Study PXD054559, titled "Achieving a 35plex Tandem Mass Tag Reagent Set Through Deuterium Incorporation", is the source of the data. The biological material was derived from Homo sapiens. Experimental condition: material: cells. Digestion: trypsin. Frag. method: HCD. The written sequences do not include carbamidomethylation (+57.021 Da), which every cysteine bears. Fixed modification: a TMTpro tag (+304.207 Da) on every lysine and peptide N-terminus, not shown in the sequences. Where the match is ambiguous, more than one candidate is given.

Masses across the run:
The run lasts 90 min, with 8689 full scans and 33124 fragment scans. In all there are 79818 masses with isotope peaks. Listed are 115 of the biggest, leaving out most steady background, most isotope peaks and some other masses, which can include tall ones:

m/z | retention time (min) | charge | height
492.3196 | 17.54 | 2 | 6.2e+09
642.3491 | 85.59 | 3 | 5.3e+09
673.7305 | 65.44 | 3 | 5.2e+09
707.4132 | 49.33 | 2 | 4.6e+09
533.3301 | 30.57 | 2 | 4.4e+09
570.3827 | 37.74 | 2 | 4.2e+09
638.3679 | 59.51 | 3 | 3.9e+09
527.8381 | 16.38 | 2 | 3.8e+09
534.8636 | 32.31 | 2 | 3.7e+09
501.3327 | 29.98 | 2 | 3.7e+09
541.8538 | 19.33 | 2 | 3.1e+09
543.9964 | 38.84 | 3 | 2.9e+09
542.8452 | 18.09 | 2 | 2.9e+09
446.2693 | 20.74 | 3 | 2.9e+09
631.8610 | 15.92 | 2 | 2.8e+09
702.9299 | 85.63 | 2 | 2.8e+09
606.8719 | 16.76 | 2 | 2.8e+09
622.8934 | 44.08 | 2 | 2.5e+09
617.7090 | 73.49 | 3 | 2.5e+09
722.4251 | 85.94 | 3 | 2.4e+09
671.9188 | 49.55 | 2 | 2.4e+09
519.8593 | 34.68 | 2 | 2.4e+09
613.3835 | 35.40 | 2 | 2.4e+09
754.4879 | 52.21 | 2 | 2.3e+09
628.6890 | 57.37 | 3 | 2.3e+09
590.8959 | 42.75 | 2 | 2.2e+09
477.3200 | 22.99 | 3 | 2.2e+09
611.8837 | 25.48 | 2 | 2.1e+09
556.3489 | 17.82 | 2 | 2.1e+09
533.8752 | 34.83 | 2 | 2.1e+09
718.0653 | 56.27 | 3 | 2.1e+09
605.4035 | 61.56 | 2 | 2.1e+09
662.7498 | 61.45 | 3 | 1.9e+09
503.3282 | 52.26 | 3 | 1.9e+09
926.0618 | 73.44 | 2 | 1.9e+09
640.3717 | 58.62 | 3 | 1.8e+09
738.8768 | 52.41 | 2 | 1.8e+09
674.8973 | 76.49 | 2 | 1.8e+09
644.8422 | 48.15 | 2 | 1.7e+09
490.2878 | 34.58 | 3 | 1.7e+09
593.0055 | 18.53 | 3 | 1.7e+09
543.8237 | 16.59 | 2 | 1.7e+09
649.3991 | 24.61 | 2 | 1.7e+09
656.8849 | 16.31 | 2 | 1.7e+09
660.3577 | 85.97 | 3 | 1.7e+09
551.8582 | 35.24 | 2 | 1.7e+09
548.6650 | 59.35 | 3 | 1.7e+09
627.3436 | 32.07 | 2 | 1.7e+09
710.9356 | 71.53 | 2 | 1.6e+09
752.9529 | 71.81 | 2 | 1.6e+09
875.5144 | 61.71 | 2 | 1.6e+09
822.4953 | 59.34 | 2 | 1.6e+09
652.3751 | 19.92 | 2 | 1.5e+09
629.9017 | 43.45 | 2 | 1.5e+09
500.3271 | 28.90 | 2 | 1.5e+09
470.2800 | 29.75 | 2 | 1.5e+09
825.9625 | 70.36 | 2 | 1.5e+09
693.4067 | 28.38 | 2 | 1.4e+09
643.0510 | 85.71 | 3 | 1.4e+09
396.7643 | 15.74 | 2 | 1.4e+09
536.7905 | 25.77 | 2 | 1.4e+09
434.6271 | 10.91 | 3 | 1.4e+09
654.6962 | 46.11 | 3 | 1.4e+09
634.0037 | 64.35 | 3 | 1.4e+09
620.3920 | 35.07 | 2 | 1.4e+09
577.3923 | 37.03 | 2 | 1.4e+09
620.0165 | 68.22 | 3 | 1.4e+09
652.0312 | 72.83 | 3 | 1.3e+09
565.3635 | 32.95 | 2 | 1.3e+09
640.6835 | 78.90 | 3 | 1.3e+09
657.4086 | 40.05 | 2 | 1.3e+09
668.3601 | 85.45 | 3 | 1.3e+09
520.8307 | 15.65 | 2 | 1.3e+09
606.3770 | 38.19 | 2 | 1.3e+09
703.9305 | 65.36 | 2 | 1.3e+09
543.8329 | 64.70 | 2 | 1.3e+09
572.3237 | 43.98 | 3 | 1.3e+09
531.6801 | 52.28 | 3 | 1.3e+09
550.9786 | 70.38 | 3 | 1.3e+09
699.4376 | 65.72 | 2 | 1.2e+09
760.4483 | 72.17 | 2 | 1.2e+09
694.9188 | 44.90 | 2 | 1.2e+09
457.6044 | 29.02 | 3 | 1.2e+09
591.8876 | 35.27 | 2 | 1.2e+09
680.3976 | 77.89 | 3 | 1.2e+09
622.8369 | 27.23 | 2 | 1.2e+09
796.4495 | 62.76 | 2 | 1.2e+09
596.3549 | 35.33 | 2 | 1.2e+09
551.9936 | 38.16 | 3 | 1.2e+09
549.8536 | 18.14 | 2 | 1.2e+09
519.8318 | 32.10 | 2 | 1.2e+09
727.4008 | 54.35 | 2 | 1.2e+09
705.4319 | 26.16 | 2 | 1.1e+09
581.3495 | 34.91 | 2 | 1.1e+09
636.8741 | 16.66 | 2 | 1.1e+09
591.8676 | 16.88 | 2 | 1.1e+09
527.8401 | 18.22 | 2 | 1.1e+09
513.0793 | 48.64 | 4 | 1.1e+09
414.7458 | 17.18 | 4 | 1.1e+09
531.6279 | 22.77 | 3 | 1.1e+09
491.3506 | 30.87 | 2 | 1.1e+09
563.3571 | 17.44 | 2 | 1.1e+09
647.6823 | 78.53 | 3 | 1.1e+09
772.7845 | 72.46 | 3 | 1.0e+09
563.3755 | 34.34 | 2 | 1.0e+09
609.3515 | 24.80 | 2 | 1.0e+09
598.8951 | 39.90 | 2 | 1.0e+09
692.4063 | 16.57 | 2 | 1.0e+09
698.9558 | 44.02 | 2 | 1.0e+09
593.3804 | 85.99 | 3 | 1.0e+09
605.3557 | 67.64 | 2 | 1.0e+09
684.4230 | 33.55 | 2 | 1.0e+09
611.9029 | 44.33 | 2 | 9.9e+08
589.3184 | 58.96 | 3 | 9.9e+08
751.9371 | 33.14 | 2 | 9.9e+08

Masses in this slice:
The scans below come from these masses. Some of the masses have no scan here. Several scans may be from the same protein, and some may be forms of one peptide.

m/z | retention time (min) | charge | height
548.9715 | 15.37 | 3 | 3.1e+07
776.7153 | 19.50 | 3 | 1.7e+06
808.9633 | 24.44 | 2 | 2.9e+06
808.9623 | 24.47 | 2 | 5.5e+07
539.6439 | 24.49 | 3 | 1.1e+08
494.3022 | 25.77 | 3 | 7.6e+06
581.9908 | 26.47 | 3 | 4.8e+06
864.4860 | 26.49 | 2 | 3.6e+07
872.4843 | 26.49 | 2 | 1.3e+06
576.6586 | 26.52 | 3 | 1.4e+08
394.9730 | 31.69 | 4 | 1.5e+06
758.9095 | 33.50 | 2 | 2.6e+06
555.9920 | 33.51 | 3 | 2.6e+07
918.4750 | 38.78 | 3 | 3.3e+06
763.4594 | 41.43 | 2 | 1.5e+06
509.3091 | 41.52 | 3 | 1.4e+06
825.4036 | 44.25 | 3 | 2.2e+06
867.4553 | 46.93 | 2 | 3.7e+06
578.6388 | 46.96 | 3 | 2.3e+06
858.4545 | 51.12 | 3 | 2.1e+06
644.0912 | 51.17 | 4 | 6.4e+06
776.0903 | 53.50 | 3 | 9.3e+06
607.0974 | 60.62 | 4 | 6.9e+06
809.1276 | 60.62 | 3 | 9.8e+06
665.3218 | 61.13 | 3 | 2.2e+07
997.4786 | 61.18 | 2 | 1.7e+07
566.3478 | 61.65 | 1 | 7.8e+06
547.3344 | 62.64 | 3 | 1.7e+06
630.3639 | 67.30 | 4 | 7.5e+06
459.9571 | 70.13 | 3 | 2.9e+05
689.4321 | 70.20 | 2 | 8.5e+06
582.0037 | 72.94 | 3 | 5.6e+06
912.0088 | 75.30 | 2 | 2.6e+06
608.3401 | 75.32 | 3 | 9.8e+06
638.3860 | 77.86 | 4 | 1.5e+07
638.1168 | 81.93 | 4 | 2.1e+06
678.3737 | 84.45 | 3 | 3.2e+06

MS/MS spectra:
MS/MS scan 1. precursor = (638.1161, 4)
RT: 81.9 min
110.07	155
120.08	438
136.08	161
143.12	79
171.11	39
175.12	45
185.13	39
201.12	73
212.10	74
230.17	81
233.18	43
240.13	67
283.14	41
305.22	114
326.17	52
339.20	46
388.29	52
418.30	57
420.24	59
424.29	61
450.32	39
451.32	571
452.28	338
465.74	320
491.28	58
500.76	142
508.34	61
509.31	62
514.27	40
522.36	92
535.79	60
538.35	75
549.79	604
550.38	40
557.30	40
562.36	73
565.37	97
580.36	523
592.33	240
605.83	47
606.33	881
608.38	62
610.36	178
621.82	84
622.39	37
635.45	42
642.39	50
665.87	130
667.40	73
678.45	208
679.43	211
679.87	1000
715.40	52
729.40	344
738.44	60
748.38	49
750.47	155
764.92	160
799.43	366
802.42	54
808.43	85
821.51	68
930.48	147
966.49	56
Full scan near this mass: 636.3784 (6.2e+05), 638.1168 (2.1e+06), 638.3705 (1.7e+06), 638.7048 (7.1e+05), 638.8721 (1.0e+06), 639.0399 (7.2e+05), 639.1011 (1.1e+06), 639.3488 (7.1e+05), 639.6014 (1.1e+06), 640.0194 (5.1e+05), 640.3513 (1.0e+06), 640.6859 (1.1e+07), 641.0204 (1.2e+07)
Peak identities: 679.87 (b9++); 606.33 (b8++); 549.79 (b7++); 451.32 (y1); 580.36 (y2); 120.08 (F immonium); 799.43 (b12-H2O++); 729.40 (b10++); 465.74 (b5++); 679.43 (y3); 764.92 (b11++); 110.07 (H immonium); 750.47 (y4); 930.48 (b5); 305.22 (tag ion); 808.43 (b12++); 143.12 (int. VA-CO); 201.12 (int. SL); 562.36 (y2-H2O); 821.51 (y5); 802.42 (b4); 715.40 (y17+++); 642.39 (b3); 514.27 (b6++); 171.11 (int. VA); 185.13 (int. AI)
ID: TVHCQPAIFVASLAAVEK (very strong)
From: Malonyl-CoA-acyl carrier protein transacylase, mitochondrial (MCAT, Q8IVS2)

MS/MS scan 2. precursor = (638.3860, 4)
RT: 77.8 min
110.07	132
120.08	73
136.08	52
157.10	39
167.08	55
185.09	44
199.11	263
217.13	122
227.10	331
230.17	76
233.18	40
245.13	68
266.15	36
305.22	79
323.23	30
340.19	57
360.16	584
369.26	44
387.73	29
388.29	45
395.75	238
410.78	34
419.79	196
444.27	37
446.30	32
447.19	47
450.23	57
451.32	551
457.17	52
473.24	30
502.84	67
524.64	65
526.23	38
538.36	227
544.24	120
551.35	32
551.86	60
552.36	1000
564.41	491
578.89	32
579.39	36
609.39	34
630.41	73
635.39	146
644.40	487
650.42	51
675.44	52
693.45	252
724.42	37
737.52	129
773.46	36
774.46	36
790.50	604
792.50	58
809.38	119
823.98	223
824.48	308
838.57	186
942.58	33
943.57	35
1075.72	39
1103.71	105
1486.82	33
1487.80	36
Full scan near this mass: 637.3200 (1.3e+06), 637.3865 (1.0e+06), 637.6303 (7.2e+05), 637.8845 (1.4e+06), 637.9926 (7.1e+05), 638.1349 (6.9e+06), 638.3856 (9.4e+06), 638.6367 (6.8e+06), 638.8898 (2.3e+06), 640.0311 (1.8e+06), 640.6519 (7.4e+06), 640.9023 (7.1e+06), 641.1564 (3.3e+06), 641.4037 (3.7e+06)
Peak identities: 552.36 (b5++); 790.50 (y4); 360.16 (int. PFD); 451.32 (y1); 564.41 (y2); 644.40 (b7++); 227.10 (int. PE); 824.48 (b10++ isotope); 199.11 (int. TP); 693.45 (y3); 395.75 (y4++); 823.98 (b10++); 419.79 (b2++); 838.57 (b2); 635.39 (b7-H2O++); 737.52 (b1); 217.13 (int. PF-CO); 544.24 (int. PSPFD); 1103.71 (b5); 305.22 (tag ion); 120.08 (F immonium); 245.13 (int. PF); 450.23 (int. PPAPS); 340.19 (int. LPE); 167.08 (int. PS-H2O); 675.44 (y3-H2O); 447.19 (int. SPFD); 185.09 (int. PS); 369.26 (b1++); 1075.72 (a5); 157.10 (int. PS-CO); 266.15 (int. PPA); 410.78 (b2-H2O++); 473.24 (int. PFDL)
ID: KTPPAPSPFDLPELK selected as M+1 (very strong)
From: Chromosome-associated kinesin KIF4A (KIF4A, O95239)

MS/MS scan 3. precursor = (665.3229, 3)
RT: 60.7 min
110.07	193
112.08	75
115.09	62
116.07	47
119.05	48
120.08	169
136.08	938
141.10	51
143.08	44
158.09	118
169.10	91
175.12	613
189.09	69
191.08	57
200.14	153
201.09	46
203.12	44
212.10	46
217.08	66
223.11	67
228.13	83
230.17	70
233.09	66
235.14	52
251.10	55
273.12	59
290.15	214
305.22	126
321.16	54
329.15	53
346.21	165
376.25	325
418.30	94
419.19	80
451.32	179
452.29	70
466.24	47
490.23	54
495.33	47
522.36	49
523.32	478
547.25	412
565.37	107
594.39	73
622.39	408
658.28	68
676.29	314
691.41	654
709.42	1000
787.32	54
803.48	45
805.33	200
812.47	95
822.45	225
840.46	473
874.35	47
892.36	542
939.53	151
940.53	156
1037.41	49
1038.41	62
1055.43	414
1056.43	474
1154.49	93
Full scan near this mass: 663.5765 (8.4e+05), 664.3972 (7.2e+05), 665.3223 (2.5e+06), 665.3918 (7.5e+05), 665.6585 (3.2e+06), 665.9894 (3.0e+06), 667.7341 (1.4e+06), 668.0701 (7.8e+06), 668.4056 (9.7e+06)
Peak identities: 709.42 (b4); 136.08 (Y immonium); 691.41 (b4-H2O); 175.12 (y1); 892.36 (y8); 523.32 (b2); 1056.43 (y9 isotope); 840.46 (b5); 1055.43 (y9); 547.25 (y5); 622.39 (b3); 376.25 (b1); 676.29 (y6); 822.45 (b5-H2O); 290.15 (y2); 805.33 (y7); 120.08 (F immonium); 940.53 (b6 isotope); 939.53 (b6); 305.22 (tag ion); 158.09 (y1-NH3); 812.47 (a5); 1154.49 (y10); 419.19 (y3); 594.39 (a3); 189.09 (int. SE-CO); 658.28 (y6-H2O); 223.11 (int. YS-CO); 217.08 (int. SE); 233.09 (int. YS-H2O); 1038.41 (y9-NH3); 273.12 (y2-NH3); 251.10 (int. YS); 787.32 (y7-H2O); 490.23 (y4); 1037.41 (y9-H2O); 495.33 (a2); 874.35 (y8-H2O); 201.09 (int. AE)
ID: AFVSMVYSEEGAEDR (very strong)
From: Structural maintenance of chromosomes protein 1A (SMC1A, Q14683)

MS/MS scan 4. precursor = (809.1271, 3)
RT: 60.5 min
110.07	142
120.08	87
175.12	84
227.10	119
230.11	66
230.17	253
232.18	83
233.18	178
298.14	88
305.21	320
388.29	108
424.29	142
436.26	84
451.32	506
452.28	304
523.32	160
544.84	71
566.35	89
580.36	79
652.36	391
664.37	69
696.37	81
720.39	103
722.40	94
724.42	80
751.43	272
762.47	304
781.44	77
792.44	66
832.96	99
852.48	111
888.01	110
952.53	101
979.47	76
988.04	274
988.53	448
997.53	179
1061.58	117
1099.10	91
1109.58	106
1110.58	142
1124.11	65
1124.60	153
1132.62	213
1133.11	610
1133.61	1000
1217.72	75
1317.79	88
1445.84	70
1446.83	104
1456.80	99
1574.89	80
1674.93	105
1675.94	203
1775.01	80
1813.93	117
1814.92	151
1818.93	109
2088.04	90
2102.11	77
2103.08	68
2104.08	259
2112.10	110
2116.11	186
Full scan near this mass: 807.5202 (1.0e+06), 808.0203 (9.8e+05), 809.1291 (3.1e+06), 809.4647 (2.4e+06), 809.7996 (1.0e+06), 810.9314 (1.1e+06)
Peak identities: 451.32 (y1); 652.36 (b3); 305.21 (tag ion); 452.28 (b1); 762.47 (y4); 988.04 (b15++); 751.43 (b4); 1675.94 (y12 isotope); 523.32 (b2); 424.29 (a1); 1110.58 (b7 isotope); 852.48 (b5); 1109.58 (b7); 1674.93 (y12); 566.35 (y2); 120.08 (F immonium); 1217.72 (y8); 544.84 (y7++); 1445.84 (y10)
ID: FAEVTQEVEVARPVDK (very strong)
From: Kinesin-like protein KIF23 (KIF23, Q02241)

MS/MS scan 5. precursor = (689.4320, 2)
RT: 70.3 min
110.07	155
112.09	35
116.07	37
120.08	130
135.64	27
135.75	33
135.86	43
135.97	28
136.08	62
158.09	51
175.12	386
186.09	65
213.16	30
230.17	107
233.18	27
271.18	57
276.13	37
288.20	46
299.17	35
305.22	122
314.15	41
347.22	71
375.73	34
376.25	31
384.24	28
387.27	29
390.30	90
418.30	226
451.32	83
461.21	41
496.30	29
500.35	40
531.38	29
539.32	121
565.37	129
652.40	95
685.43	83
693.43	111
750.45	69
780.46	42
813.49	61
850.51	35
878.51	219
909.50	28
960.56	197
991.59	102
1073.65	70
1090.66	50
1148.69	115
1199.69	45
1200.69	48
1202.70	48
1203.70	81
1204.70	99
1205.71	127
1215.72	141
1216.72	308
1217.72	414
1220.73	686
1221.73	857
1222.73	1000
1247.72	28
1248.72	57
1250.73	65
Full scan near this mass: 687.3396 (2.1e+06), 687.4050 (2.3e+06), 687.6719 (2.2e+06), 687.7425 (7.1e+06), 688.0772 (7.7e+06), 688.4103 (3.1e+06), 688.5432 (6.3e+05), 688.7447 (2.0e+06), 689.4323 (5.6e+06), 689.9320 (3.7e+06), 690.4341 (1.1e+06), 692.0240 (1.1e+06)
Peak identities: 175.12 (y1); 418.30 (b1); 878.51 (b5); 960.56 (y8); 120.08 (F immonium); 565.37 (b2); 305.22 (tag ion); 693.43 (b3); 991.59 (b6); 390.30 (a1); 685.43 (y6); 750.45 (b4); 813.49 (y7); 271.18 (y2-NH3); 158.09 (y1-NH3); 1090.66 (b7); 288.20 (y2); 314.15 (int. QGQ); 461.21 (int. FQGQ); 500.35 (y4); 112.09 (R-NH3 immonium); 299.17 (int. GQL); 850.51 (a5); 387.27 (y3)
ID: LFQGQLVLR (very strong)
From: Ubiquitin carboxyl-terminal hydrolase 1 (USP1, O94782)

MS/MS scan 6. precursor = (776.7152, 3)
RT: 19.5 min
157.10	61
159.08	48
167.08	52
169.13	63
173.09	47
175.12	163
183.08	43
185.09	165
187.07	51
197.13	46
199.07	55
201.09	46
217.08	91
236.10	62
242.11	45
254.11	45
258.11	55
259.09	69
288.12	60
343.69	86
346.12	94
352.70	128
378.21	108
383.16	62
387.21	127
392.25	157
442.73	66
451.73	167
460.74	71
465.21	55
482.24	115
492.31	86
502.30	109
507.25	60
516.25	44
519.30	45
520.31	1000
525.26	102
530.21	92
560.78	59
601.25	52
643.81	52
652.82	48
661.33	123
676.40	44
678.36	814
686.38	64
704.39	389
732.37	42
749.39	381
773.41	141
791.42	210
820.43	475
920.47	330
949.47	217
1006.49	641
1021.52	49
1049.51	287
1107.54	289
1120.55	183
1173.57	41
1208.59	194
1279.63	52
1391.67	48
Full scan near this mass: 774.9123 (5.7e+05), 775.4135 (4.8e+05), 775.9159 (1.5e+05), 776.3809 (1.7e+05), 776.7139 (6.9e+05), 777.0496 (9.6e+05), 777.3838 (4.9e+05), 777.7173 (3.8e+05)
Peak identities: 520.31 (b2); 678.36 (y6); 1006.49 (y10); 820.43 (y8); 704.39 (b4); 749.39 (y7); 920.47 (b6); 1107.54 (y11); 1049.51 (b7); 949.47 (y9); 791.42 (b5); 1208.59 (y12); 1120.55 (b8); 185.09 (int. PS); 175.12 (y1); 392.25 (b1); 773.41 (b5-H2O); 661.33 (y6-NH3); 482.24 (y4); 502.30 (b2-H2O); 346.12 (int. SEE); 530.21 (int. PSSEE); 217.08 (int. SE); 492.31 (a2); 259.09 (int. EE); 686.38 (b4-H2O); 169.13 (int. PV-CO); 157.10 (int. PS-CO); 288.12 (int. TGE); 199.07 (int. SE-H2O); 258.11 (int. GEA); 465.21 (y4-NH3); 167.08 (int. PS-H2O); 1279.63 (y13); 601.25 (int. PSSEEA); 187.07 (int. GE); 1021.52 (a7); 159.08 (int. TG); 173.09 (int. AT); 197.13 (int. PV); 201.09 (int. EA); 676.40 (a4); 183.08 (int. EA-H2O); 732.37 (y7-NH3)
ID: SQPSSEEATTGEAAPVSGYR (very strong)
From: PAS domain-containing serine/threonine-protein kinase (PASK, Q96RG2)

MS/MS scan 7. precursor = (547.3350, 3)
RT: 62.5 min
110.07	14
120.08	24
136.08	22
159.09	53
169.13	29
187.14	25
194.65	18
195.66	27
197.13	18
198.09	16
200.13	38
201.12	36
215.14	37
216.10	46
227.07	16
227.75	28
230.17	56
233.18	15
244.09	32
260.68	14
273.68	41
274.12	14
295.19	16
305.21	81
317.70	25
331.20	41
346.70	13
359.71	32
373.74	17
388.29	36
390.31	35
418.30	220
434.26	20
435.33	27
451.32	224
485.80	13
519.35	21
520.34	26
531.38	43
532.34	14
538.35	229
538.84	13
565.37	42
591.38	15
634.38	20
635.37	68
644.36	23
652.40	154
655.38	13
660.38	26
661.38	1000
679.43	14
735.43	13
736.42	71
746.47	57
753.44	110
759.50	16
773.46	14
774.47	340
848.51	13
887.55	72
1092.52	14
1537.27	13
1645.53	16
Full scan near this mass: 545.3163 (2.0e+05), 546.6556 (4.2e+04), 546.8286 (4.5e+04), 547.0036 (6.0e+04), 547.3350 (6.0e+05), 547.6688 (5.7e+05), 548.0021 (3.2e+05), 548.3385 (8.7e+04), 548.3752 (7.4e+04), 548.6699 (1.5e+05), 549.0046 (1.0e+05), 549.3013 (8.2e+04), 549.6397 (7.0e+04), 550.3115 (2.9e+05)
Peak identities: 661.38 (b3); 774.47 (b4); 538.35 (y2); 451.32 (y1); 418.30 (b1); 652.40 (y3); 753.44 (y4); 305.21 (tag ion); 887.55 (b5); 736.42 (y4-NH3); 635.37 (y3-NH3); 746.47 (a4); 216.10 (int. TN); 215.14 (int. LT); 390.31 (a1); 244.09 (int. QD); 520.34 (y2-H2O); 317.70 (y3-H2O++); 187.14 (int. LT-CO); 644.36 (b3-NH3); 634.38 (y3-H2O); 197.13 (int. LT-H2O); 198.09 (int. TN-H2O); 260.68 (y2-H2O++); 735.43 (y4-H2O); 848.51 (y5-H2O)
ID: LQDILTNSK (very strong)
From: GRIP1-associated protein 1 (GRIPAP1, Q4V328)

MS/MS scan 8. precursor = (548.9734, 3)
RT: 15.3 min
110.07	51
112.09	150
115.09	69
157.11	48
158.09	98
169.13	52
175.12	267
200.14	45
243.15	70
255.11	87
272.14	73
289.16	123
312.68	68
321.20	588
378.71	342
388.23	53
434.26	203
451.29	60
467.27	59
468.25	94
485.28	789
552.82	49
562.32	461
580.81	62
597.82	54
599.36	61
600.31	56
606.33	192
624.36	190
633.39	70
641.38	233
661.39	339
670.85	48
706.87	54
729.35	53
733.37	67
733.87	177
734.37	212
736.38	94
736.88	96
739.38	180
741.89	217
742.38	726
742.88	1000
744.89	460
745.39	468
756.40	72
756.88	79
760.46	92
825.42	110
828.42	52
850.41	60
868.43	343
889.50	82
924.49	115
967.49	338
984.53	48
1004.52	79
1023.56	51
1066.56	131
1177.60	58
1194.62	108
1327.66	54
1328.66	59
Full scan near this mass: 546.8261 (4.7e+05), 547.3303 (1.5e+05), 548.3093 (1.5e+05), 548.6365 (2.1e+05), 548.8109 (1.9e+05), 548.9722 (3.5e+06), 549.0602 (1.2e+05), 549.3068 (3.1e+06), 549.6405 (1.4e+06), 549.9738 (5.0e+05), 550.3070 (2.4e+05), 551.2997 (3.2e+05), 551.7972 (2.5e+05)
Peak identities: 485.28 (y5); 321.20 (y6++); 562.32 (b2); 868.43 (y8-NH3); 378.71 (y7++); 661.39 (b3); 967.49 (y9-NH3); 175.12 (y1); 641.38 (y6); 434.26 (b1); 606.33 (y11++); 624.36 (y6-NH3); 739.38 (y7-NH3); 112.09 (R-NH3 immonium); 1066.56 (y10-NH3); 289.16 (y3); 1194.62 (y11-NH3); 158.09 (y1-NH3); 468.25 (y5-NH3); 760.46 (b4); 889.50 (b5); 1004.52 (b6); 272.14 (y3-NH3); 243.15 (y5++); 633.39 (a3); 312.68 (y6-NH3++); 580.81 (b7++); 597.82 (y11-NH3++); 388.23 (y4); 157.11 (y1-H2O); 984.53 (y9)
ID: EQVVEDRPVGGR (very strong)
From: Golgi membrane protein 1 (GOLM1, Q8NBJ4)

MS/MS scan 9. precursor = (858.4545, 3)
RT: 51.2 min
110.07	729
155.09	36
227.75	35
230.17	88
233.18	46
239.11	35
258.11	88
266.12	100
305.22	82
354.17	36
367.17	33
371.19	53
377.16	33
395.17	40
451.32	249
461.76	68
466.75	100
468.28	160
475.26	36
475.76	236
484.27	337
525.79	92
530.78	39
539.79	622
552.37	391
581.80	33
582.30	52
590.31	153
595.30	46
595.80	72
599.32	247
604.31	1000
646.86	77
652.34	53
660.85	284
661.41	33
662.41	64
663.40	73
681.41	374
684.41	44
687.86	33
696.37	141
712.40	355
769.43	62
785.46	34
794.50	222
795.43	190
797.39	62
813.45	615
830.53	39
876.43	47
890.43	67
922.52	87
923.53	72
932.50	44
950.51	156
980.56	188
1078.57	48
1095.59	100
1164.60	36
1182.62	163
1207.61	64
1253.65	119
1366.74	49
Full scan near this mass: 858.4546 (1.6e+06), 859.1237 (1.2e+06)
Peak identities: 604.31 (b7++); 110.07 (H immonium); 539.79 (b6++); 813.45 (b4); 552.37 (y2); 681.41 (y3); 712.40 (b3); 660.85 (b8++); 451.32 (y1); 599.32 (b2); 475.76 (b5++); 794.50 (y4); 795.43 (b4-H2O); 980.56 (y6); 1182.62 (y8); 468.28 (b1); 950.51 (b5); 696.37 (b9++); 1253.65 (y9); 266.12 (int. HQ); 466.75 (b5-H2O++); 1095.59 (y7); 258.11 (int. QE); 922.52 (a5); 305.22 (tag ion); 663.40 (y3-H2O); 595.80 (b7-NH3++); 923.53 (y5); 890.43 (b13++); 1207.61 (b7); 797.39 (b11++); 371.19 (int. QEL); 652.34 (b8-NH3++); 1366.74 (y10); 1078.57 (b6); 595.30 (b7-H2O++); 684.41 (a3); 932.50 (b5-H2O); 395.17 (int. HQE); 530.78 (b6-H2O++); 1164.60 (y8-H2O); 239.11 (int. TH); 785.46 (a4); 687.86 (b9-NH3++); 367.17 (int. THQ); 377.16 (int. HQE-H2O)
ID: YMLTHQELASDGEIETK (very strong)
From: Kinesin-like protein KIF23 (KIF23, Q02241)

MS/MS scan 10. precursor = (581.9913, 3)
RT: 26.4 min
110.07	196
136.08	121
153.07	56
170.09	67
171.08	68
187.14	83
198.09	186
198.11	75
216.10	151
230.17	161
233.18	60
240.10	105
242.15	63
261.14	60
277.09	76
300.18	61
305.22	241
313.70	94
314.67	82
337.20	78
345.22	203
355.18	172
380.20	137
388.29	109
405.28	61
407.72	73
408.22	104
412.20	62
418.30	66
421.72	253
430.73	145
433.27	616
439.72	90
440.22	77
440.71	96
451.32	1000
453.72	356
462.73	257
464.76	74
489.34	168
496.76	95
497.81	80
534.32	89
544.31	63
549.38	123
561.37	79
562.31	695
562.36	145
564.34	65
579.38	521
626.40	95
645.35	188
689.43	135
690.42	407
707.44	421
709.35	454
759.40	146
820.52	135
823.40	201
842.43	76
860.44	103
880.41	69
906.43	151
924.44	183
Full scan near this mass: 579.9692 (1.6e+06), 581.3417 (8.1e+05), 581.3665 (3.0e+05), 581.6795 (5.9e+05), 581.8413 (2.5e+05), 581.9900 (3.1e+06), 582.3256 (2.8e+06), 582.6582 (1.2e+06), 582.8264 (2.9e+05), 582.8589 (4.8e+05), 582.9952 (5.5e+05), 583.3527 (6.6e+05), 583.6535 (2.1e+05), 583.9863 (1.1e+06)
Peak identities: 451.32 (y1); 562.31 (b2); 433.27 (b1); 579.38 (y2); 709.35 (b3); 707.44 (y3); 690.42 (y3-NH3); 305.22 (tag ion); 823.40 (b4); 645.35 (b3-CH4SO); 198.09 (int. NT-H2O); 924.44 (b5); 906.43 (b5-H2O); 216.10 (int. NT); 759.40 (b4-CH4SO); 562.36 (y2-NH3); 689.43 (y3-H2O); 820.52 (y4); 860.44 (b5-CH4SO); 534.32 (a2); 277.09 (int. EM(+15.99)); 544.31 (b2-H2O); 242.15 (int. LQ); 405.28 (a1)
ID: QEM(+15.99)NTLQQK (very strong)
From: Structural maintenance of chromosomes protein 1A (SMC1A, Q14683)

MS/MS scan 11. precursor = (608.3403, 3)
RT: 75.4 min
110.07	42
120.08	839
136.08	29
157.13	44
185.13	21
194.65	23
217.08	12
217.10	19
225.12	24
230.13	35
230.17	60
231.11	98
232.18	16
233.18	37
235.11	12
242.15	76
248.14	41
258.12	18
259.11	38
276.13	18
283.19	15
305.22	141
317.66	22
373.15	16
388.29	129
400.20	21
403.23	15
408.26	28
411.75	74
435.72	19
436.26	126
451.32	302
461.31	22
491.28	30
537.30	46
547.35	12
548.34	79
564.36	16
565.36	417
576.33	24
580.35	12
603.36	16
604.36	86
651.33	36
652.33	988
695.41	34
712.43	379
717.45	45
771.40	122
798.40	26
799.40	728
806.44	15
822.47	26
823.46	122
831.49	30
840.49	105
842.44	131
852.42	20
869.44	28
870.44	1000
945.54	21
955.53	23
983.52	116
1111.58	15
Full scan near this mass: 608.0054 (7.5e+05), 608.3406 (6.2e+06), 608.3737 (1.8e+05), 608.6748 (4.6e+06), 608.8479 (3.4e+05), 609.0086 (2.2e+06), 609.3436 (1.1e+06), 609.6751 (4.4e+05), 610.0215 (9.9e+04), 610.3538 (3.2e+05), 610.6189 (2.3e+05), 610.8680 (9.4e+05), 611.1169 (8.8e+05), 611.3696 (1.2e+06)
Peak identities: 870.44 (b5); 652.33 (b3); 120.08 (F immonium); 799.40 (b4); 565.36 (y2); 712.43 (y3); 451.32 (y1); 305.22 (tag ion); 842.44 (a5); 436.26 (b1); 823.46 (y4-NH3); 771.40 (a4); 983.52 (b6); 840.49 (y4); 548.34 (y2-NH3); 242.15 (int. IQ); 537.30 (b2); 157.13 (int. AI-CO); 248.14 (int. QF-CO); 695.41 (y3-NH3); 408.26 (a1); 955.53 (a6); 185.13 (int. AI); 852.42 (b5-H2O); 276.13 (int. QF); 1111.58 (b7); 283.19 (y2++); 217.08 (int. TD); 547.35 (y2-H2O)
ID: MTDFAIQFNK (very strong)
From: AP-2 complex subunit beta (AP2B1, P63010)

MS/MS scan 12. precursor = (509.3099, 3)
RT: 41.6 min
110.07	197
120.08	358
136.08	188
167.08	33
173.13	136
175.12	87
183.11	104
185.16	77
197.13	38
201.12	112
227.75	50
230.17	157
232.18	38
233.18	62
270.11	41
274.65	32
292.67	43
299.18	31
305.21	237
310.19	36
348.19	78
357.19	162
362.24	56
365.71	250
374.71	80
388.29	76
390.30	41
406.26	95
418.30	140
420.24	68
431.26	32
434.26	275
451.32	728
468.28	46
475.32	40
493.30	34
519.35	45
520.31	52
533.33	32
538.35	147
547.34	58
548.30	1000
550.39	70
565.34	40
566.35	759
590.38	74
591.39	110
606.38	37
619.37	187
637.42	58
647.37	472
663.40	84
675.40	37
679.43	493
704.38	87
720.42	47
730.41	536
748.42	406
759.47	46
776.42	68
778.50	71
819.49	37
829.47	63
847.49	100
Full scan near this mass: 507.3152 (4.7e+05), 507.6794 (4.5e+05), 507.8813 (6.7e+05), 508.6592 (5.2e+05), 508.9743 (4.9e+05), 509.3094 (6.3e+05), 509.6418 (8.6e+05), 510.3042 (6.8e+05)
Peak identities: 548.30 (b2); 566.35 (y2); 451.32 (y1); 730.41 (b4-H2O); 679.43 (y3); 647.37 (b3); 748.42 (b4); 434.26 (b1); 305.21 (tag ion); 619.37 (a3); 173.13 (int. VT-CO); 201.12 (int. VT); 183.11 (int. VT-H2O); 847.49 (b5); 406.26 (a1); 778.50 (y4); 829.47 (b5-H2O); 520.31 (a2); 720.42 (a4); 819.49 (a5)
ID: ENVTVLDK (very strong)
From: Condensin-2 complex subunit G2 (NCAPG2, Q86XI2)

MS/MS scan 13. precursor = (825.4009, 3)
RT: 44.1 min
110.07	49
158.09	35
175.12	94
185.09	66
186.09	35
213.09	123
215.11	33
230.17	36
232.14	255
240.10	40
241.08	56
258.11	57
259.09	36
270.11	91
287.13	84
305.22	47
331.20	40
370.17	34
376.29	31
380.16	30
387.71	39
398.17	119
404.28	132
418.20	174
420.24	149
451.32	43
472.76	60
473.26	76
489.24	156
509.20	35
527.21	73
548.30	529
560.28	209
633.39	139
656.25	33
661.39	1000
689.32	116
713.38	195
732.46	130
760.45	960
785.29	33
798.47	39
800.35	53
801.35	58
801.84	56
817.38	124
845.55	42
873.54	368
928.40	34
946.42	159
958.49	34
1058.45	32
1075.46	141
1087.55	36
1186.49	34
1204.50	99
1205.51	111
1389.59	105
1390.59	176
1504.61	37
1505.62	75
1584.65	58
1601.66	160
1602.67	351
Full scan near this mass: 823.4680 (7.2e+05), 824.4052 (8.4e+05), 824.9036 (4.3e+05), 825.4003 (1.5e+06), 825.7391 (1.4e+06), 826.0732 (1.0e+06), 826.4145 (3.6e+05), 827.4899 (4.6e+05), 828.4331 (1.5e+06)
Peak identities: 661.39 (b3); 760.45 (b4); 548.30 (b2); 873.54 (b5); 232.14 (y2); 560.28 (y6); 1390.59 (y13 isotope); 418.20 (y4); 1601.66 (y15); 946.42 (y9); 489.24 (y5); 420.24 (b1); 1075.46 (y10); 633.39 (a3); 732.46 (a4); 817.38 (y8); 213.09 (int. PD); 398.17 (int. PDGQ); 689.32 (y7); 1205.51 (y11 isotope); 1389.59 (y13); 1204.50 (y11); 175.12 (y1); 270.11 (int. PDG); 527.21 (int. PDGQE); 185.09 (int. PD-CO); 1584.65 (y15-NH3); 258.11 (int. QE); 241.08 (int. EE-H2O); 800.35 (y8-NH3); 305.22 (tag ion); 240.10 (int. QE-H2O); 1504.61 (y14); 259.09 (int. EE); 158.09 (y1-NH3); 186.09 (int. GQ); 1186.49 (y11-H2O); 928.40 (y9-H2O); 656.25 (int. PDGQEE); 215.11 (y2-NH3); 1058.45 (y10-NH3)
ID: DQLVIPDGQEEEQEAAGEGR (very strong)
From: Golgi membrane protein 1 (GOLM1, Q8NBJ4)

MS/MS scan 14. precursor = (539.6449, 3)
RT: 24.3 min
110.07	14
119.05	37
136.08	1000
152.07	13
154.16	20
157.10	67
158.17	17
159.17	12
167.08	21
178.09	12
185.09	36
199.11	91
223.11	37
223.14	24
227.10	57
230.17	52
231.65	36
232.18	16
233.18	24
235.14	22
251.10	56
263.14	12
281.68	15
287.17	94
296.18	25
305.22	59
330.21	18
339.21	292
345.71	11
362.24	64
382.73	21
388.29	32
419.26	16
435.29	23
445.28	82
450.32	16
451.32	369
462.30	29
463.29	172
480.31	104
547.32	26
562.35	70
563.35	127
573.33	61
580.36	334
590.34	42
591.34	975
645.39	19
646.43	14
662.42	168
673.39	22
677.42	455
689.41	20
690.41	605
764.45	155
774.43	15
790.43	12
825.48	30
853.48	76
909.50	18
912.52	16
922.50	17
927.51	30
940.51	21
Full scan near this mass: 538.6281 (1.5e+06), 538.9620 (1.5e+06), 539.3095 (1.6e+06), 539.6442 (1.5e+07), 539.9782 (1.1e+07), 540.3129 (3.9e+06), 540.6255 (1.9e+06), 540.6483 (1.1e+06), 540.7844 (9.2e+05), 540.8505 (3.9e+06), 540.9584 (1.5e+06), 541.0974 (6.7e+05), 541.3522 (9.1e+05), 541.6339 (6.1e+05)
Peak identities: 136.08 (Y immonium); 591.34 (b3); 690.41 (b4); 677.42 (y3); 451.32 (y1); 580.36 (y2); 339.21 (y3++); 463.29 (b2); 662.42 (a4); 764.45 (y4); 563.35 (a3); 199.11 (int. PE-CO); 445.28 (b2-H2O); 853.48 (b5); 562.35 (y2-H2O); 157.10 (int. SP-CO); 362.24 (b1); 573.33 (b3-H2O); 305.22 (tag ion); 227.10 (int. PE); 251.10 (int. YS); 223.11 (int. YS-CO); 185.09 (int. SP); 927.51 (y5); 825.48 (a5); 435.29 (a2); 235.14 (int. VY-CO); 673.39 (b4-NH3); 382.73 (y4++); 940.51 (b6); 167.08 (int. SP-H2O); 909.50 (y5-H2O); 330.21 (y3-H2O++); 922.50 (b6-H2O); 912.52 (a6); 281.68 (y2-H2O++); 263.14 (int. VY)
ID: GTQVYSPEK (very strong)
From: U5 small nuclear ribonucleoprotein 200 kDa helicase (SNRNP200, O75643)

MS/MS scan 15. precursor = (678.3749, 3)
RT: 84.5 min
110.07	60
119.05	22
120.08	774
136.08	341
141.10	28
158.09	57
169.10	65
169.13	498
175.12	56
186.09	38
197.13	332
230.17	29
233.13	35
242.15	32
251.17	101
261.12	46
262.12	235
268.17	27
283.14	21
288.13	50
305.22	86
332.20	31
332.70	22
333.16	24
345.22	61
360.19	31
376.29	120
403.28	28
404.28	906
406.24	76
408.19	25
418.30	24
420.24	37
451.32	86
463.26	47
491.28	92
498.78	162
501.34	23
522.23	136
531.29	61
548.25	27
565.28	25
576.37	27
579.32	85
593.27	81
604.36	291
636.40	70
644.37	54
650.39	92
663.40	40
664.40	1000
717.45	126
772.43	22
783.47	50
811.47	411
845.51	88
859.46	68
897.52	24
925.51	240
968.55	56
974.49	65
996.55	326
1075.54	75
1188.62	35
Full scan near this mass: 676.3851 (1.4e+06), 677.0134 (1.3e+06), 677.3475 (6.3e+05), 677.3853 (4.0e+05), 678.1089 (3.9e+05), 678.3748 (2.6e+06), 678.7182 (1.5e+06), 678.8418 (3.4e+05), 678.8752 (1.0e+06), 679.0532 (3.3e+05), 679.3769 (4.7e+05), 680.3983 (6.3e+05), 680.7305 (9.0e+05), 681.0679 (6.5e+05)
Peak identities: 604.36 (b3); 717.45 (b4); 491.28 (b2); 845.51 (b5); 305.22 (tag ion); 1075.54 (y10); 859.46 (y8); 974.49 (y9); 345.22 (y3); 531.29 (y5); 158.09 (y1-NH3); 175.12 (y1); 644.37 (y6); 420.24 (b1); 1188.62 (y11); 576.37 (a3); 772.43 (y7)
ID: N(+0.98)ALLQLTDSQIADVAR (strong)
From: U5 small nuclear ribonucleoprotein 200 kDa helicase (SNRNP200, O75643)

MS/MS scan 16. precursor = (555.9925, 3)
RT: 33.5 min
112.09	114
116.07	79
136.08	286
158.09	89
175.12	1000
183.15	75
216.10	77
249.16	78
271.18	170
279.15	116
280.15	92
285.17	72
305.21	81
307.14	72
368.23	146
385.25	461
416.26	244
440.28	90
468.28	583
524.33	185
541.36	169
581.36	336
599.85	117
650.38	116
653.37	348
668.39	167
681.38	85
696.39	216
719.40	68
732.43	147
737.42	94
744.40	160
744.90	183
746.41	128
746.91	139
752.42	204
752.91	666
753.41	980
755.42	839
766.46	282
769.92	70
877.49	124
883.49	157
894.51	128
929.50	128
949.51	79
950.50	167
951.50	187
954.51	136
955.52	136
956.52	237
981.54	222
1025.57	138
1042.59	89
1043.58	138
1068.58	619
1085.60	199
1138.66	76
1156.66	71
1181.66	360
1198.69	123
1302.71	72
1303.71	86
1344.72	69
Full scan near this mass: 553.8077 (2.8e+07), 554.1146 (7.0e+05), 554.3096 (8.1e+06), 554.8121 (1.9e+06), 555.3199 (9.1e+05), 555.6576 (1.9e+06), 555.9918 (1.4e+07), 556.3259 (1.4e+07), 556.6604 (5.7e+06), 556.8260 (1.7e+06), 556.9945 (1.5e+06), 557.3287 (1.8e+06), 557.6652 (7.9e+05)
Peak identities: 175.12 (y1); 755.42 (b4); 1068.58 (y9-NH3); 468.28 (b1); 385.25 (y3); 1181.66 (y10-NH3); 653.37 (y5-NH3); 581.36 (b2); 136.08 (Y immonium); 766.46 (y6-NH3); 981.54 (y8-NH3); 1085.60 (y9); 524.33 (y4-NH3); 271.18 (y4++); 541.36 (y4); 668.39 (b3); 883.49 (b5); 368.23 (y3-NH3); 894.51 (y7-NH3); 1198.69 (y10); 599.85 (y10++); 650.38 (b3-H2O); 112.09 (R-NH3 immonium); 737.42 (b4-H2O); 440.28 (a1); 158.09 (y1-NH3); 681.38 (b9-NH3++); 305.21 (tag ion); 216.10 (int. SQ)
ID: YISSQIERPIR (very strong)
From: U5 small nuclear ribonucleoprotein 200 kDa helicase (SNRNP200, O75643)

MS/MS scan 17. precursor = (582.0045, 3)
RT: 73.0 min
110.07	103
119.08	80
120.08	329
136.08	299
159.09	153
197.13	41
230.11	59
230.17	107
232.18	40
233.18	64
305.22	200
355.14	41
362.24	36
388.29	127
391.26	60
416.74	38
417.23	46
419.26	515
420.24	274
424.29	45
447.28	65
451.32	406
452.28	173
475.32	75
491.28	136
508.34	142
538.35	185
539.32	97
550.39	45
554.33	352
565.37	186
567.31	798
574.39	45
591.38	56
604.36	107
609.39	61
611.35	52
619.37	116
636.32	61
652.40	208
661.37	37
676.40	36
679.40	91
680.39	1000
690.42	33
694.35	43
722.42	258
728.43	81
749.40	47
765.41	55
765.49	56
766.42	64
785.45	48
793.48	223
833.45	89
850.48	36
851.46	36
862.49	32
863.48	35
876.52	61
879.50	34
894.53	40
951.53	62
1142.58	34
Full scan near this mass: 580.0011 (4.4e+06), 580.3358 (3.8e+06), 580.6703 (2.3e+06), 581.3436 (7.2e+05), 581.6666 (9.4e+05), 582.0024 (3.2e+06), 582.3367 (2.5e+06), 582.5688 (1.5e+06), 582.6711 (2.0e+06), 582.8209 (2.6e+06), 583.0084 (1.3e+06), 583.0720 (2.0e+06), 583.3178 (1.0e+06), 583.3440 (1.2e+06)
Peak identities: 680.39 (b3); 567.31 (b2); 451.32 (y1); 120.08 (F immonium); 420.24 (b1); 722.42 (y4); 793.48 (b4); 652.40 (a3); 305.22 (tag ion); 508.34 (y2); 539.32 (a2); 833.45 (y5-NH3); 951.53 (y6); 876.52 (b5-H2O); 230.11 (int. TQ); 765.49 (a4); 591.38 (y3); 417.23 (y5-NH3++); 894.53 (b5); 416.74 (y5-H2O++); 850.48 (y5)
ID: DFLITQMT(-18.01)GK (moderate)
From: Large ribosomal subunit protein mL44 (MRPL44, Q9H9J2), if the peptide is right

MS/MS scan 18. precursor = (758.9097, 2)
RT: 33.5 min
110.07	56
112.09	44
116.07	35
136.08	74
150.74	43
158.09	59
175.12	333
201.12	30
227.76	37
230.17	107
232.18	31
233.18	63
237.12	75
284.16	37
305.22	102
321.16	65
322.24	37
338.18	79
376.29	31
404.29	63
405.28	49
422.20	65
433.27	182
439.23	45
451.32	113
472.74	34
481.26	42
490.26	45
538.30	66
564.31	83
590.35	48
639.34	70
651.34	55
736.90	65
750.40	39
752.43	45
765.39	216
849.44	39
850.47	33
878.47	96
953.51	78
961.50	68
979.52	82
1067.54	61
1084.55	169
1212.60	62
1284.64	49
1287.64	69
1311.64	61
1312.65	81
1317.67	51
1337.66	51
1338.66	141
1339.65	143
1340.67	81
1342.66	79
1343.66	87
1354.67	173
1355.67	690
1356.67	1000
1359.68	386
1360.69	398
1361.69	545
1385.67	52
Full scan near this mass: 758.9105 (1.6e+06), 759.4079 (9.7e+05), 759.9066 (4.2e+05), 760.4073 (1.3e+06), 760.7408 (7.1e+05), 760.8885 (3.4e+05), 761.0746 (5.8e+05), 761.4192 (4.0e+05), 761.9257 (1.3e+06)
Peak identities: 175.12 (y1); 765.39 (b4); 433.27 (b1); 1084.55 (y9); 305.22 (tag ion); 878.47 (b5); 564.31 (b2); 979.52 (b6); 338.18 (y2); 953.51 (y8); 136.08 (Y immonium); 639.34 (y5); 961.50 (b6-H2O); 538.30 (y4); 321.16 (y2-NH3); 422.20 (y3-NH3); 158.09 (y1-NH3); 651.34 (b3); 405.28 (a1); 752.43 (y6); 439.23 (y3); 112.09 (R-NH3 immonium); 849.44 (y7-NH3); 750.40 (precursor-NH3++); 850.47 (a5)
ID: QMSNITVTYR (very strong)
From: Small nuclear ribonucleoprotein Sm D3 (SNRPD3, P62318)

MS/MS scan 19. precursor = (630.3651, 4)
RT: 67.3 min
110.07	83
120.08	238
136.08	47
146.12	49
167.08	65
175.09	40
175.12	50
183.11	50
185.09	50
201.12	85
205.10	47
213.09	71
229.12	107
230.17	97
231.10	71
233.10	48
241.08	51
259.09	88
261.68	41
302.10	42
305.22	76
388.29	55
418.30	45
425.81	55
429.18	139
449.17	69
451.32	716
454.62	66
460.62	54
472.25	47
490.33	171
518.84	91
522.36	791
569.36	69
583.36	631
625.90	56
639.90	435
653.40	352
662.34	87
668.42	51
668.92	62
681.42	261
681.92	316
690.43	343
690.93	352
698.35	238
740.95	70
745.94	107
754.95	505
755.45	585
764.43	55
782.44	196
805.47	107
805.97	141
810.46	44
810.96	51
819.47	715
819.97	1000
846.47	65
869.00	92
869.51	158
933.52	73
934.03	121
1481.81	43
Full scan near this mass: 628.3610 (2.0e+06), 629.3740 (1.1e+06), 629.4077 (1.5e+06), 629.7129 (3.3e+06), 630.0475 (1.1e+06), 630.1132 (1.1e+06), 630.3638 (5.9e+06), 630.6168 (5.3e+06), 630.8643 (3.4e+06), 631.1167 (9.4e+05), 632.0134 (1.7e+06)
Peak identities: 819.97 (b9++ isotope); 522.36 (y2); 451.32 (y1); 819.47 (b9++); 583.36 (b5++); 755.45 (b8++ isotope); 754.95 (b8++); 639.90 (b6++); 653.40 (y3); 690.93 (b7++ isotope); 690.43 (b7++); 681.92 (b7-H2O++ isotope); 681.42 (b7-H2O++); 782.44 (y4); 490.33 (b3++); 869.51 (b10++ isotope); 934.03 (b11++ isotope); 229.12 (int. EV); 745.94 (b8-H2O++); 869.00 (b10++); 518.84 (b4++); 259.09 (int. EE); 201.12 (int. EV-CO); 305.22 (tag ion); 933.52 (b11++); 213.09 (int. TE-H2O); 231.10 (int. TE); 425.81 (b2++); 764.43 (y4-H2O); 810.96 (b9-NH3++); 241.08 (int. EE-H2O); 810.46 (b9-H2O++); 261.68 (y2++)
ID: KLEGELTEEVEMAK (very strong)
From: Structural maintenance of chromosomes protein 1A (SMC1A, Q14683)

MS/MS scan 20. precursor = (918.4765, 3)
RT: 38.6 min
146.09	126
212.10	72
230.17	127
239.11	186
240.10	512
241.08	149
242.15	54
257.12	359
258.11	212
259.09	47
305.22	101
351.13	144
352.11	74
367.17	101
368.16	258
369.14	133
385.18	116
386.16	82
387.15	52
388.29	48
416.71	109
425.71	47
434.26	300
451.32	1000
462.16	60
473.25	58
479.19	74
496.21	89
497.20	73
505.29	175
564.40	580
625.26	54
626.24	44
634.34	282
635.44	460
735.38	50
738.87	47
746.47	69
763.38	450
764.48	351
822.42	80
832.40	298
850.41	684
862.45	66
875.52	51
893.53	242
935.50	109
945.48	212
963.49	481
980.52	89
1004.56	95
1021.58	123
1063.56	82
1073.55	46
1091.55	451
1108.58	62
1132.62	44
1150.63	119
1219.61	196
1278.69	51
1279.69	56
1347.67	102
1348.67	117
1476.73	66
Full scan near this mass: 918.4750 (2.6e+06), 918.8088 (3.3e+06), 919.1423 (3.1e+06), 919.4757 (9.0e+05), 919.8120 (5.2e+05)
Peak identities: 451.32 (y1); 850.41 (b5); 564.40 (y2); 240.10 (int. QE-H2O); 963.49 (b6); 635.44 (y3); 1091.55 (b7); 763.38 (b4); 257.12 (int. QQ); 764.48 (y4); 434.26 (b1); 832.40 (b5-H2O); 634.34 (b3); 893.53 (y5); 945.48 (b6-H2O); 258.11 (int. QE); 1219.61 (b8); 505.29 (b2); 241.08 (int. EE-H2O); 369.14 (int. EQE-H2O); 1021.58 (y6); 1150.63 (y7); 1348.67 (b9 isotope); 385.18 (int. QQQ); 935.50 (a6); 1347.67 (b9); 305.22 (tag ion); 1004.56 (y6-NH3); 1063.56 (a7); 822.42 (a5); 746.47 (y4-H2O); 1279.69 (y8 isotope); 242.15 (int. LQ); 387.15 (int. EQE); 875.52 (y5-H2O); 1278.69 (y8); 735.38 (a4); 259.09 (int. EE); 1073.55 (b7-H2O); 1132.62 (y7-H2O)
ID: EAEESLQQQQQEQEEALK (very strong)
From: GRIP1-associated protein 1 (GRIPAP1, Q4V328)

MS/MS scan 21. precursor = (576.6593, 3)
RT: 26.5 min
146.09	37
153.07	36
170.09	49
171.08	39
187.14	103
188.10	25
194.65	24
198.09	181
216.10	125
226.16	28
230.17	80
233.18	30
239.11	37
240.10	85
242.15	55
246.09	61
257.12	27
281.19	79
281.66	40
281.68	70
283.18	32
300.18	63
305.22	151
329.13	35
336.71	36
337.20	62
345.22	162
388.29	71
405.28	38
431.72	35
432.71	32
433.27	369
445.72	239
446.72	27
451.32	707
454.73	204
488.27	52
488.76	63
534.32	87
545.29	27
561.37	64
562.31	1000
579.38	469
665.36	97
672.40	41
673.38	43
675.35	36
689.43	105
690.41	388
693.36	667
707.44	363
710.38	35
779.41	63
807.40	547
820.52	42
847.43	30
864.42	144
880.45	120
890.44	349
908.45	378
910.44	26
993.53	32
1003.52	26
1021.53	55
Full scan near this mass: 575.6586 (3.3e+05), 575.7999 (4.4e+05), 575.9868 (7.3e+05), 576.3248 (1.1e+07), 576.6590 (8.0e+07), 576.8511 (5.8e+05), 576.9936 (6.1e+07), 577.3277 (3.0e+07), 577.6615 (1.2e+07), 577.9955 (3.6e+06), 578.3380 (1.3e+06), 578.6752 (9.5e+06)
Against scan 10, this peptide measures about 16.00 Da lighter. Shared peaks include scan 10's b1, b2, y1, y2, y3 and y4. Moved by the same mass: scan 10's b3 to 693.36, b4 to 807.40, b5 to 908.45.
Peak identities: 562.31 (b2); 451.32 (y1); 693.36 (b3); 807.40 (b4); 579.38 (y2); 690.41 (y3-NH3); 908.45 (b5); 433.27 (b1); 707.44 (y3); 890.44 (b5-H2O); 198.09 (int. NT-H2O); 305.22 (tag ion); 216.10 (int. NT); 880.45 (a5); 689.43 (y3-H2O); 665.36 (a3); 534.32 (a2); 281.68 (y2-NH3++); 561.37 (y2-H2O); 779.41 (a4); 246.09 (int. MN); 1021.53 (b6); 242.15 (int. LQ); 820.52 (y4); 405.28 (a1); 675.35 (b3-H2O); 993.53 (a6); 226.16 (y1++); 257.12 (int. QQ); 545.29 (b2-NH3); 1003.52 (b6-H2O); 188.10 (int. NT-CO)
ID: QEMNTLQQK (very strong)
From: Structural maintenance of chromosomes protein 1A (SMC1A, Q14683)

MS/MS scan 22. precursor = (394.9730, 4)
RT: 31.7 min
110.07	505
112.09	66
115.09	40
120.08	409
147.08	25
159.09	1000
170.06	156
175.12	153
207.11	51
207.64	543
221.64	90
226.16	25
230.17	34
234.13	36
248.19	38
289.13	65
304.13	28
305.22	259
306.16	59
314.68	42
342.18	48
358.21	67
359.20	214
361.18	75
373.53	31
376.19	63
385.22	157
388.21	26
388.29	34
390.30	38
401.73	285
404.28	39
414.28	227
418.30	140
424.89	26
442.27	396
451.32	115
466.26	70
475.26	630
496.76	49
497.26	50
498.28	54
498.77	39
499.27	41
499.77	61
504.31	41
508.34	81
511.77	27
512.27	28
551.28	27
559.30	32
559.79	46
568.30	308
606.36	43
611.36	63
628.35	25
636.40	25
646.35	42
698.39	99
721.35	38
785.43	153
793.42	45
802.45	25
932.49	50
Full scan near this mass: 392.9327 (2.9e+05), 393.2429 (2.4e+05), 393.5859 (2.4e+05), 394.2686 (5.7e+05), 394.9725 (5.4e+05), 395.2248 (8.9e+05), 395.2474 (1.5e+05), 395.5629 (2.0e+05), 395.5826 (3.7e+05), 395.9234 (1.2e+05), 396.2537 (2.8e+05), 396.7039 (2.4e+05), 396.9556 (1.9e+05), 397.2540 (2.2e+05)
Peak identities: 159.09 (W immonium); 475.26 (y8++); 110.07 (H immonium); 120.08 (F immonium); 442.27 (b1); 568.30 (y9++); 401.73 (y7++); 305.22 (tag ion); 414.28 (a1); 359.20 (y3); 175.12 (y1); 785.43 (y7-NH3); 698.39 (y6-NH3); 221.64 (b1++); 466.26 (y8-H2O++); 358.21 (y6++); 112.09 (R-NH3 immonium); 611.36 (y5-NH3); 498.28 (y4-NH3); 932.49 (y8-NH3); 342.18 (y3-NH3); 559.79 (y9-NH3++); 314.68 (b2++); 559.30 (y9-H2O++); 388.21 (b3++); 802.45 (y7); 628.35 (b2)
ID: HWFSSLRPSR (very strong)
From: Synaptosomal-associated protein 47 (SNAP47, Q5SQN1)

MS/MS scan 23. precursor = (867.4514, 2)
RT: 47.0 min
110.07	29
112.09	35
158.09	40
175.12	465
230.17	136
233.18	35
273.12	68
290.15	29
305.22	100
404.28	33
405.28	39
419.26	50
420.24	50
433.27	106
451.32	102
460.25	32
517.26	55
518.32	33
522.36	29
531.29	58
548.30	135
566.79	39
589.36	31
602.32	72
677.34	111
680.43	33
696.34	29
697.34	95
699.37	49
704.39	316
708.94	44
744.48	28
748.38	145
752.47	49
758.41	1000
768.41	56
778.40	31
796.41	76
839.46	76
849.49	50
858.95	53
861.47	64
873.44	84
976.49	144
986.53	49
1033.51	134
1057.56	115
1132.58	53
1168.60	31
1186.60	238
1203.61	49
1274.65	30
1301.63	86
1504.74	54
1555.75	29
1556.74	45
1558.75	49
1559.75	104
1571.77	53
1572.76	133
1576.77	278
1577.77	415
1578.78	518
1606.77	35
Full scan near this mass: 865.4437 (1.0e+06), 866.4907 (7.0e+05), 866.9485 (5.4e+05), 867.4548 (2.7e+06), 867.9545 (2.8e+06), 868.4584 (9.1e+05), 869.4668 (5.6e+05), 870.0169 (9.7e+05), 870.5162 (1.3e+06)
Peak identities: 758.41 (y8); 175.12 (y1); 1186.60 (y12); 748.38 (b4); 976.49 (b6); 548.30 (b2); 1033.51 (b7); 1057.56 (y11); 677.34 (b3); 433.27 (b1); 305.22 (tag ion); 1301.63 (y13); 873.44 (y9); 602.32 (y6); 273.12 (y2-NH3); 861.47 (b5); 531.29 (y5); 858.95 (precursor-NH3++); 1132.58 (b8); 986.53 (y10); 1203.61 (b9); 158.09 (y1-NH3); 405.28 (a1); 112.09 (R-NH3 immonium); 460.25 (y4); 1168.60 (y12-H2O); 1274.65 (b10); 290.15 (y2)
ID: QDEALDGVAAAVDR (very strong)
From: Synaptosomal-associated protein 47 (SNAP47, Q5SQN1)

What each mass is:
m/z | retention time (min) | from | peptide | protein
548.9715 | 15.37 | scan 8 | EQVVEDRPVGGR | GOLM1
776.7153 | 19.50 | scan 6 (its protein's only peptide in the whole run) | SQPSSEEATTGEAAPVSGYR | PASK (rests on one peptide)
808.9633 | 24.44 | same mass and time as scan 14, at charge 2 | GTQVYSPEK | SNRNP200
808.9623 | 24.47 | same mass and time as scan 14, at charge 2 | GTQVYSPEK | SNRNP200
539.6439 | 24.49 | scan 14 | GTQVYSPEK | SNRNP200
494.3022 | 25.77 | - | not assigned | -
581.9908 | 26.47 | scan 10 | QEM(+15.99)NTLQQK | SMC1A
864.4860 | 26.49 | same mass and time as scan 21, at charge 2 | QEMNTLQQK | SMC1A
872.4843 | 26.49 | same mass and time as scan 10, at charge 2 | QEM(+15.99)NTLQQK | SMC1A
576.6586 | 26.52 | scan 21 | QEMNTLQQK | SMC1A
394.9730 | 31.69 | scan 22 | HWFSSLRPSR | SNAP47
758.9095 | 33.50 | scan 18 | QMSNITVTYR | SNRPD3
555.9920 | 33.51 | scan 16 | YISSQIERPIR | SNRNP200
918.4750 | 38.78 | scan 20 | EAEESLQQQQQEQEEALK | GRIPAP1
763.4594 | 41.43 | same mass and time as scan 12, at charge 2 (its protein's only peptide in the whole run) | ENVTVLDK | NCAPG2 (rests on one peptide)
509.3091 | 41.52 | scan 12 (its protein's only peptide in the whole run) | ENVTVLDK | NCAPG2 (rests on one peptide)
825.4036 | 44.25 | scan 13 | DQLVIPDGQEEEQEAAGEGR | GOLM1
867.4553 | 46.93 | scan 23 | QDEALDGVAAAVDR | SNAP47
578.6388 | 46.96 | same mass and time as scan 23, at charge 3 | QDEALDGVAAAVDR | SNAP47
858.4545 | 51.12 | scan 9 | YMLTHQELASDGEIETK | KIF23
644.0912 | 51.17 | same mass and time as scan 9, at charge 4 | YMLTHQELASDGEIETK | KIF23
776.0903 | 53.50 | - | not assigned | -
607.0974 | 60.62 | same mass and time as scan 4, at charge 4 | FAEVTQEVEVARPVDK | KIF23
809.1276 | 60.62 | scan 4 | FAEVTQEVEVARPVDK | KIF23
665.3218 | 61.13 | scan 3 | AFVSMVYSEEGAEDR | SMC1A
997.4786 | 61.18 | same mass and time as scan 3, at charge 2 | AFVSMVYSEEGAEDR | SMC1A
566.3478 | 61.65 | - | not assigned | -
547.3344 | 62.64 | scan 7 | LQDILTNSK | GRIPAP1
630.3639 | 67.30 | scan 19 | KLEGELTEEVEMAK | SMC1A
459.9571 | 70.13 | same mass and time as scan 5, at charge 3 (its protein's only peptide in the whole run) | LFQGQLVLR | USP1 (rests on one peptide)
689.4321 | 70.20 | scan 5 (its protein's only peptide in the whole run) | LFQGQLVLR | USP1 (rests on one peptide)
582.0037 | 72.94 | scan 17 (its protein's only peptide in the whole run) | DFLITQMT(-18.01)GK (uncertain) | MRPL44, if the peptide is right (rests on one peptide)
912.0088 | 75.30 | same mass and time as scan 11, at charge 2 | MTDFAIQFNK | AP2B1
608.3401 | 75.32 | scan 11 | MTDFAIQFNK | AP2B1
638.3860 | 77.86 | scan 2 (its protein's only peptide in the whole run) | KTPPAPSPFDLPELK selected as M+1 | KIF4A (rests on one peptide)
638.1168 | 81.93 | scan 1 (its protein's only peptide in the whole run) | TVHCQPAIFVASLAAVEK | MCAT (rests on one peptide)
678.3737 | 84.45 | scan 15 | N(+0.98)ALLQLTDSQIADVAR | SNRNP200

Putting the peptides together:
- Scans 3, 10, 19 and 21: 3 peptides of Structural maintenance of chromosomes protein 1A (SMC1A, Q14683). These scans cover residues 78-92, 454-467 and 1001-1009 of its 1233 residues.
- Scans 4 and 9: 2 peptides of Kinesin-like protein KIF23 (KIF23, Q02241). These scans cover residues 429-444 and 858-874 of its 960 residues.
- Scans 7 and 20: 2 peptides of GRIP1-associated protein 1 (GRIPAP1, Q4V328). These scans cover residues 531-548 and 632-640 of its 841 residues.
- Scans 8 and 13: 2 peptides of Golgi membrane protein 1 (GOLM1, Q8NBJ4). These scans cover residues 277-288 and 321-340 of its 401 residues.
- Scans 14, 15 and 16: 3 peptides of U5 small nuclear ribonucleoprotein 200 kDa helicase (SNRNP200, O75643). These scans cover residues 830-838, 1476-1486 and 1994-2009 of its 2136 residues.
- Scans 22 and 23: 2 peptides of Synaptosomal-associated protein 47 (SNAP47, Q5SQN1). These scans cover residues 123-132 and 435-448 of its 464 residues.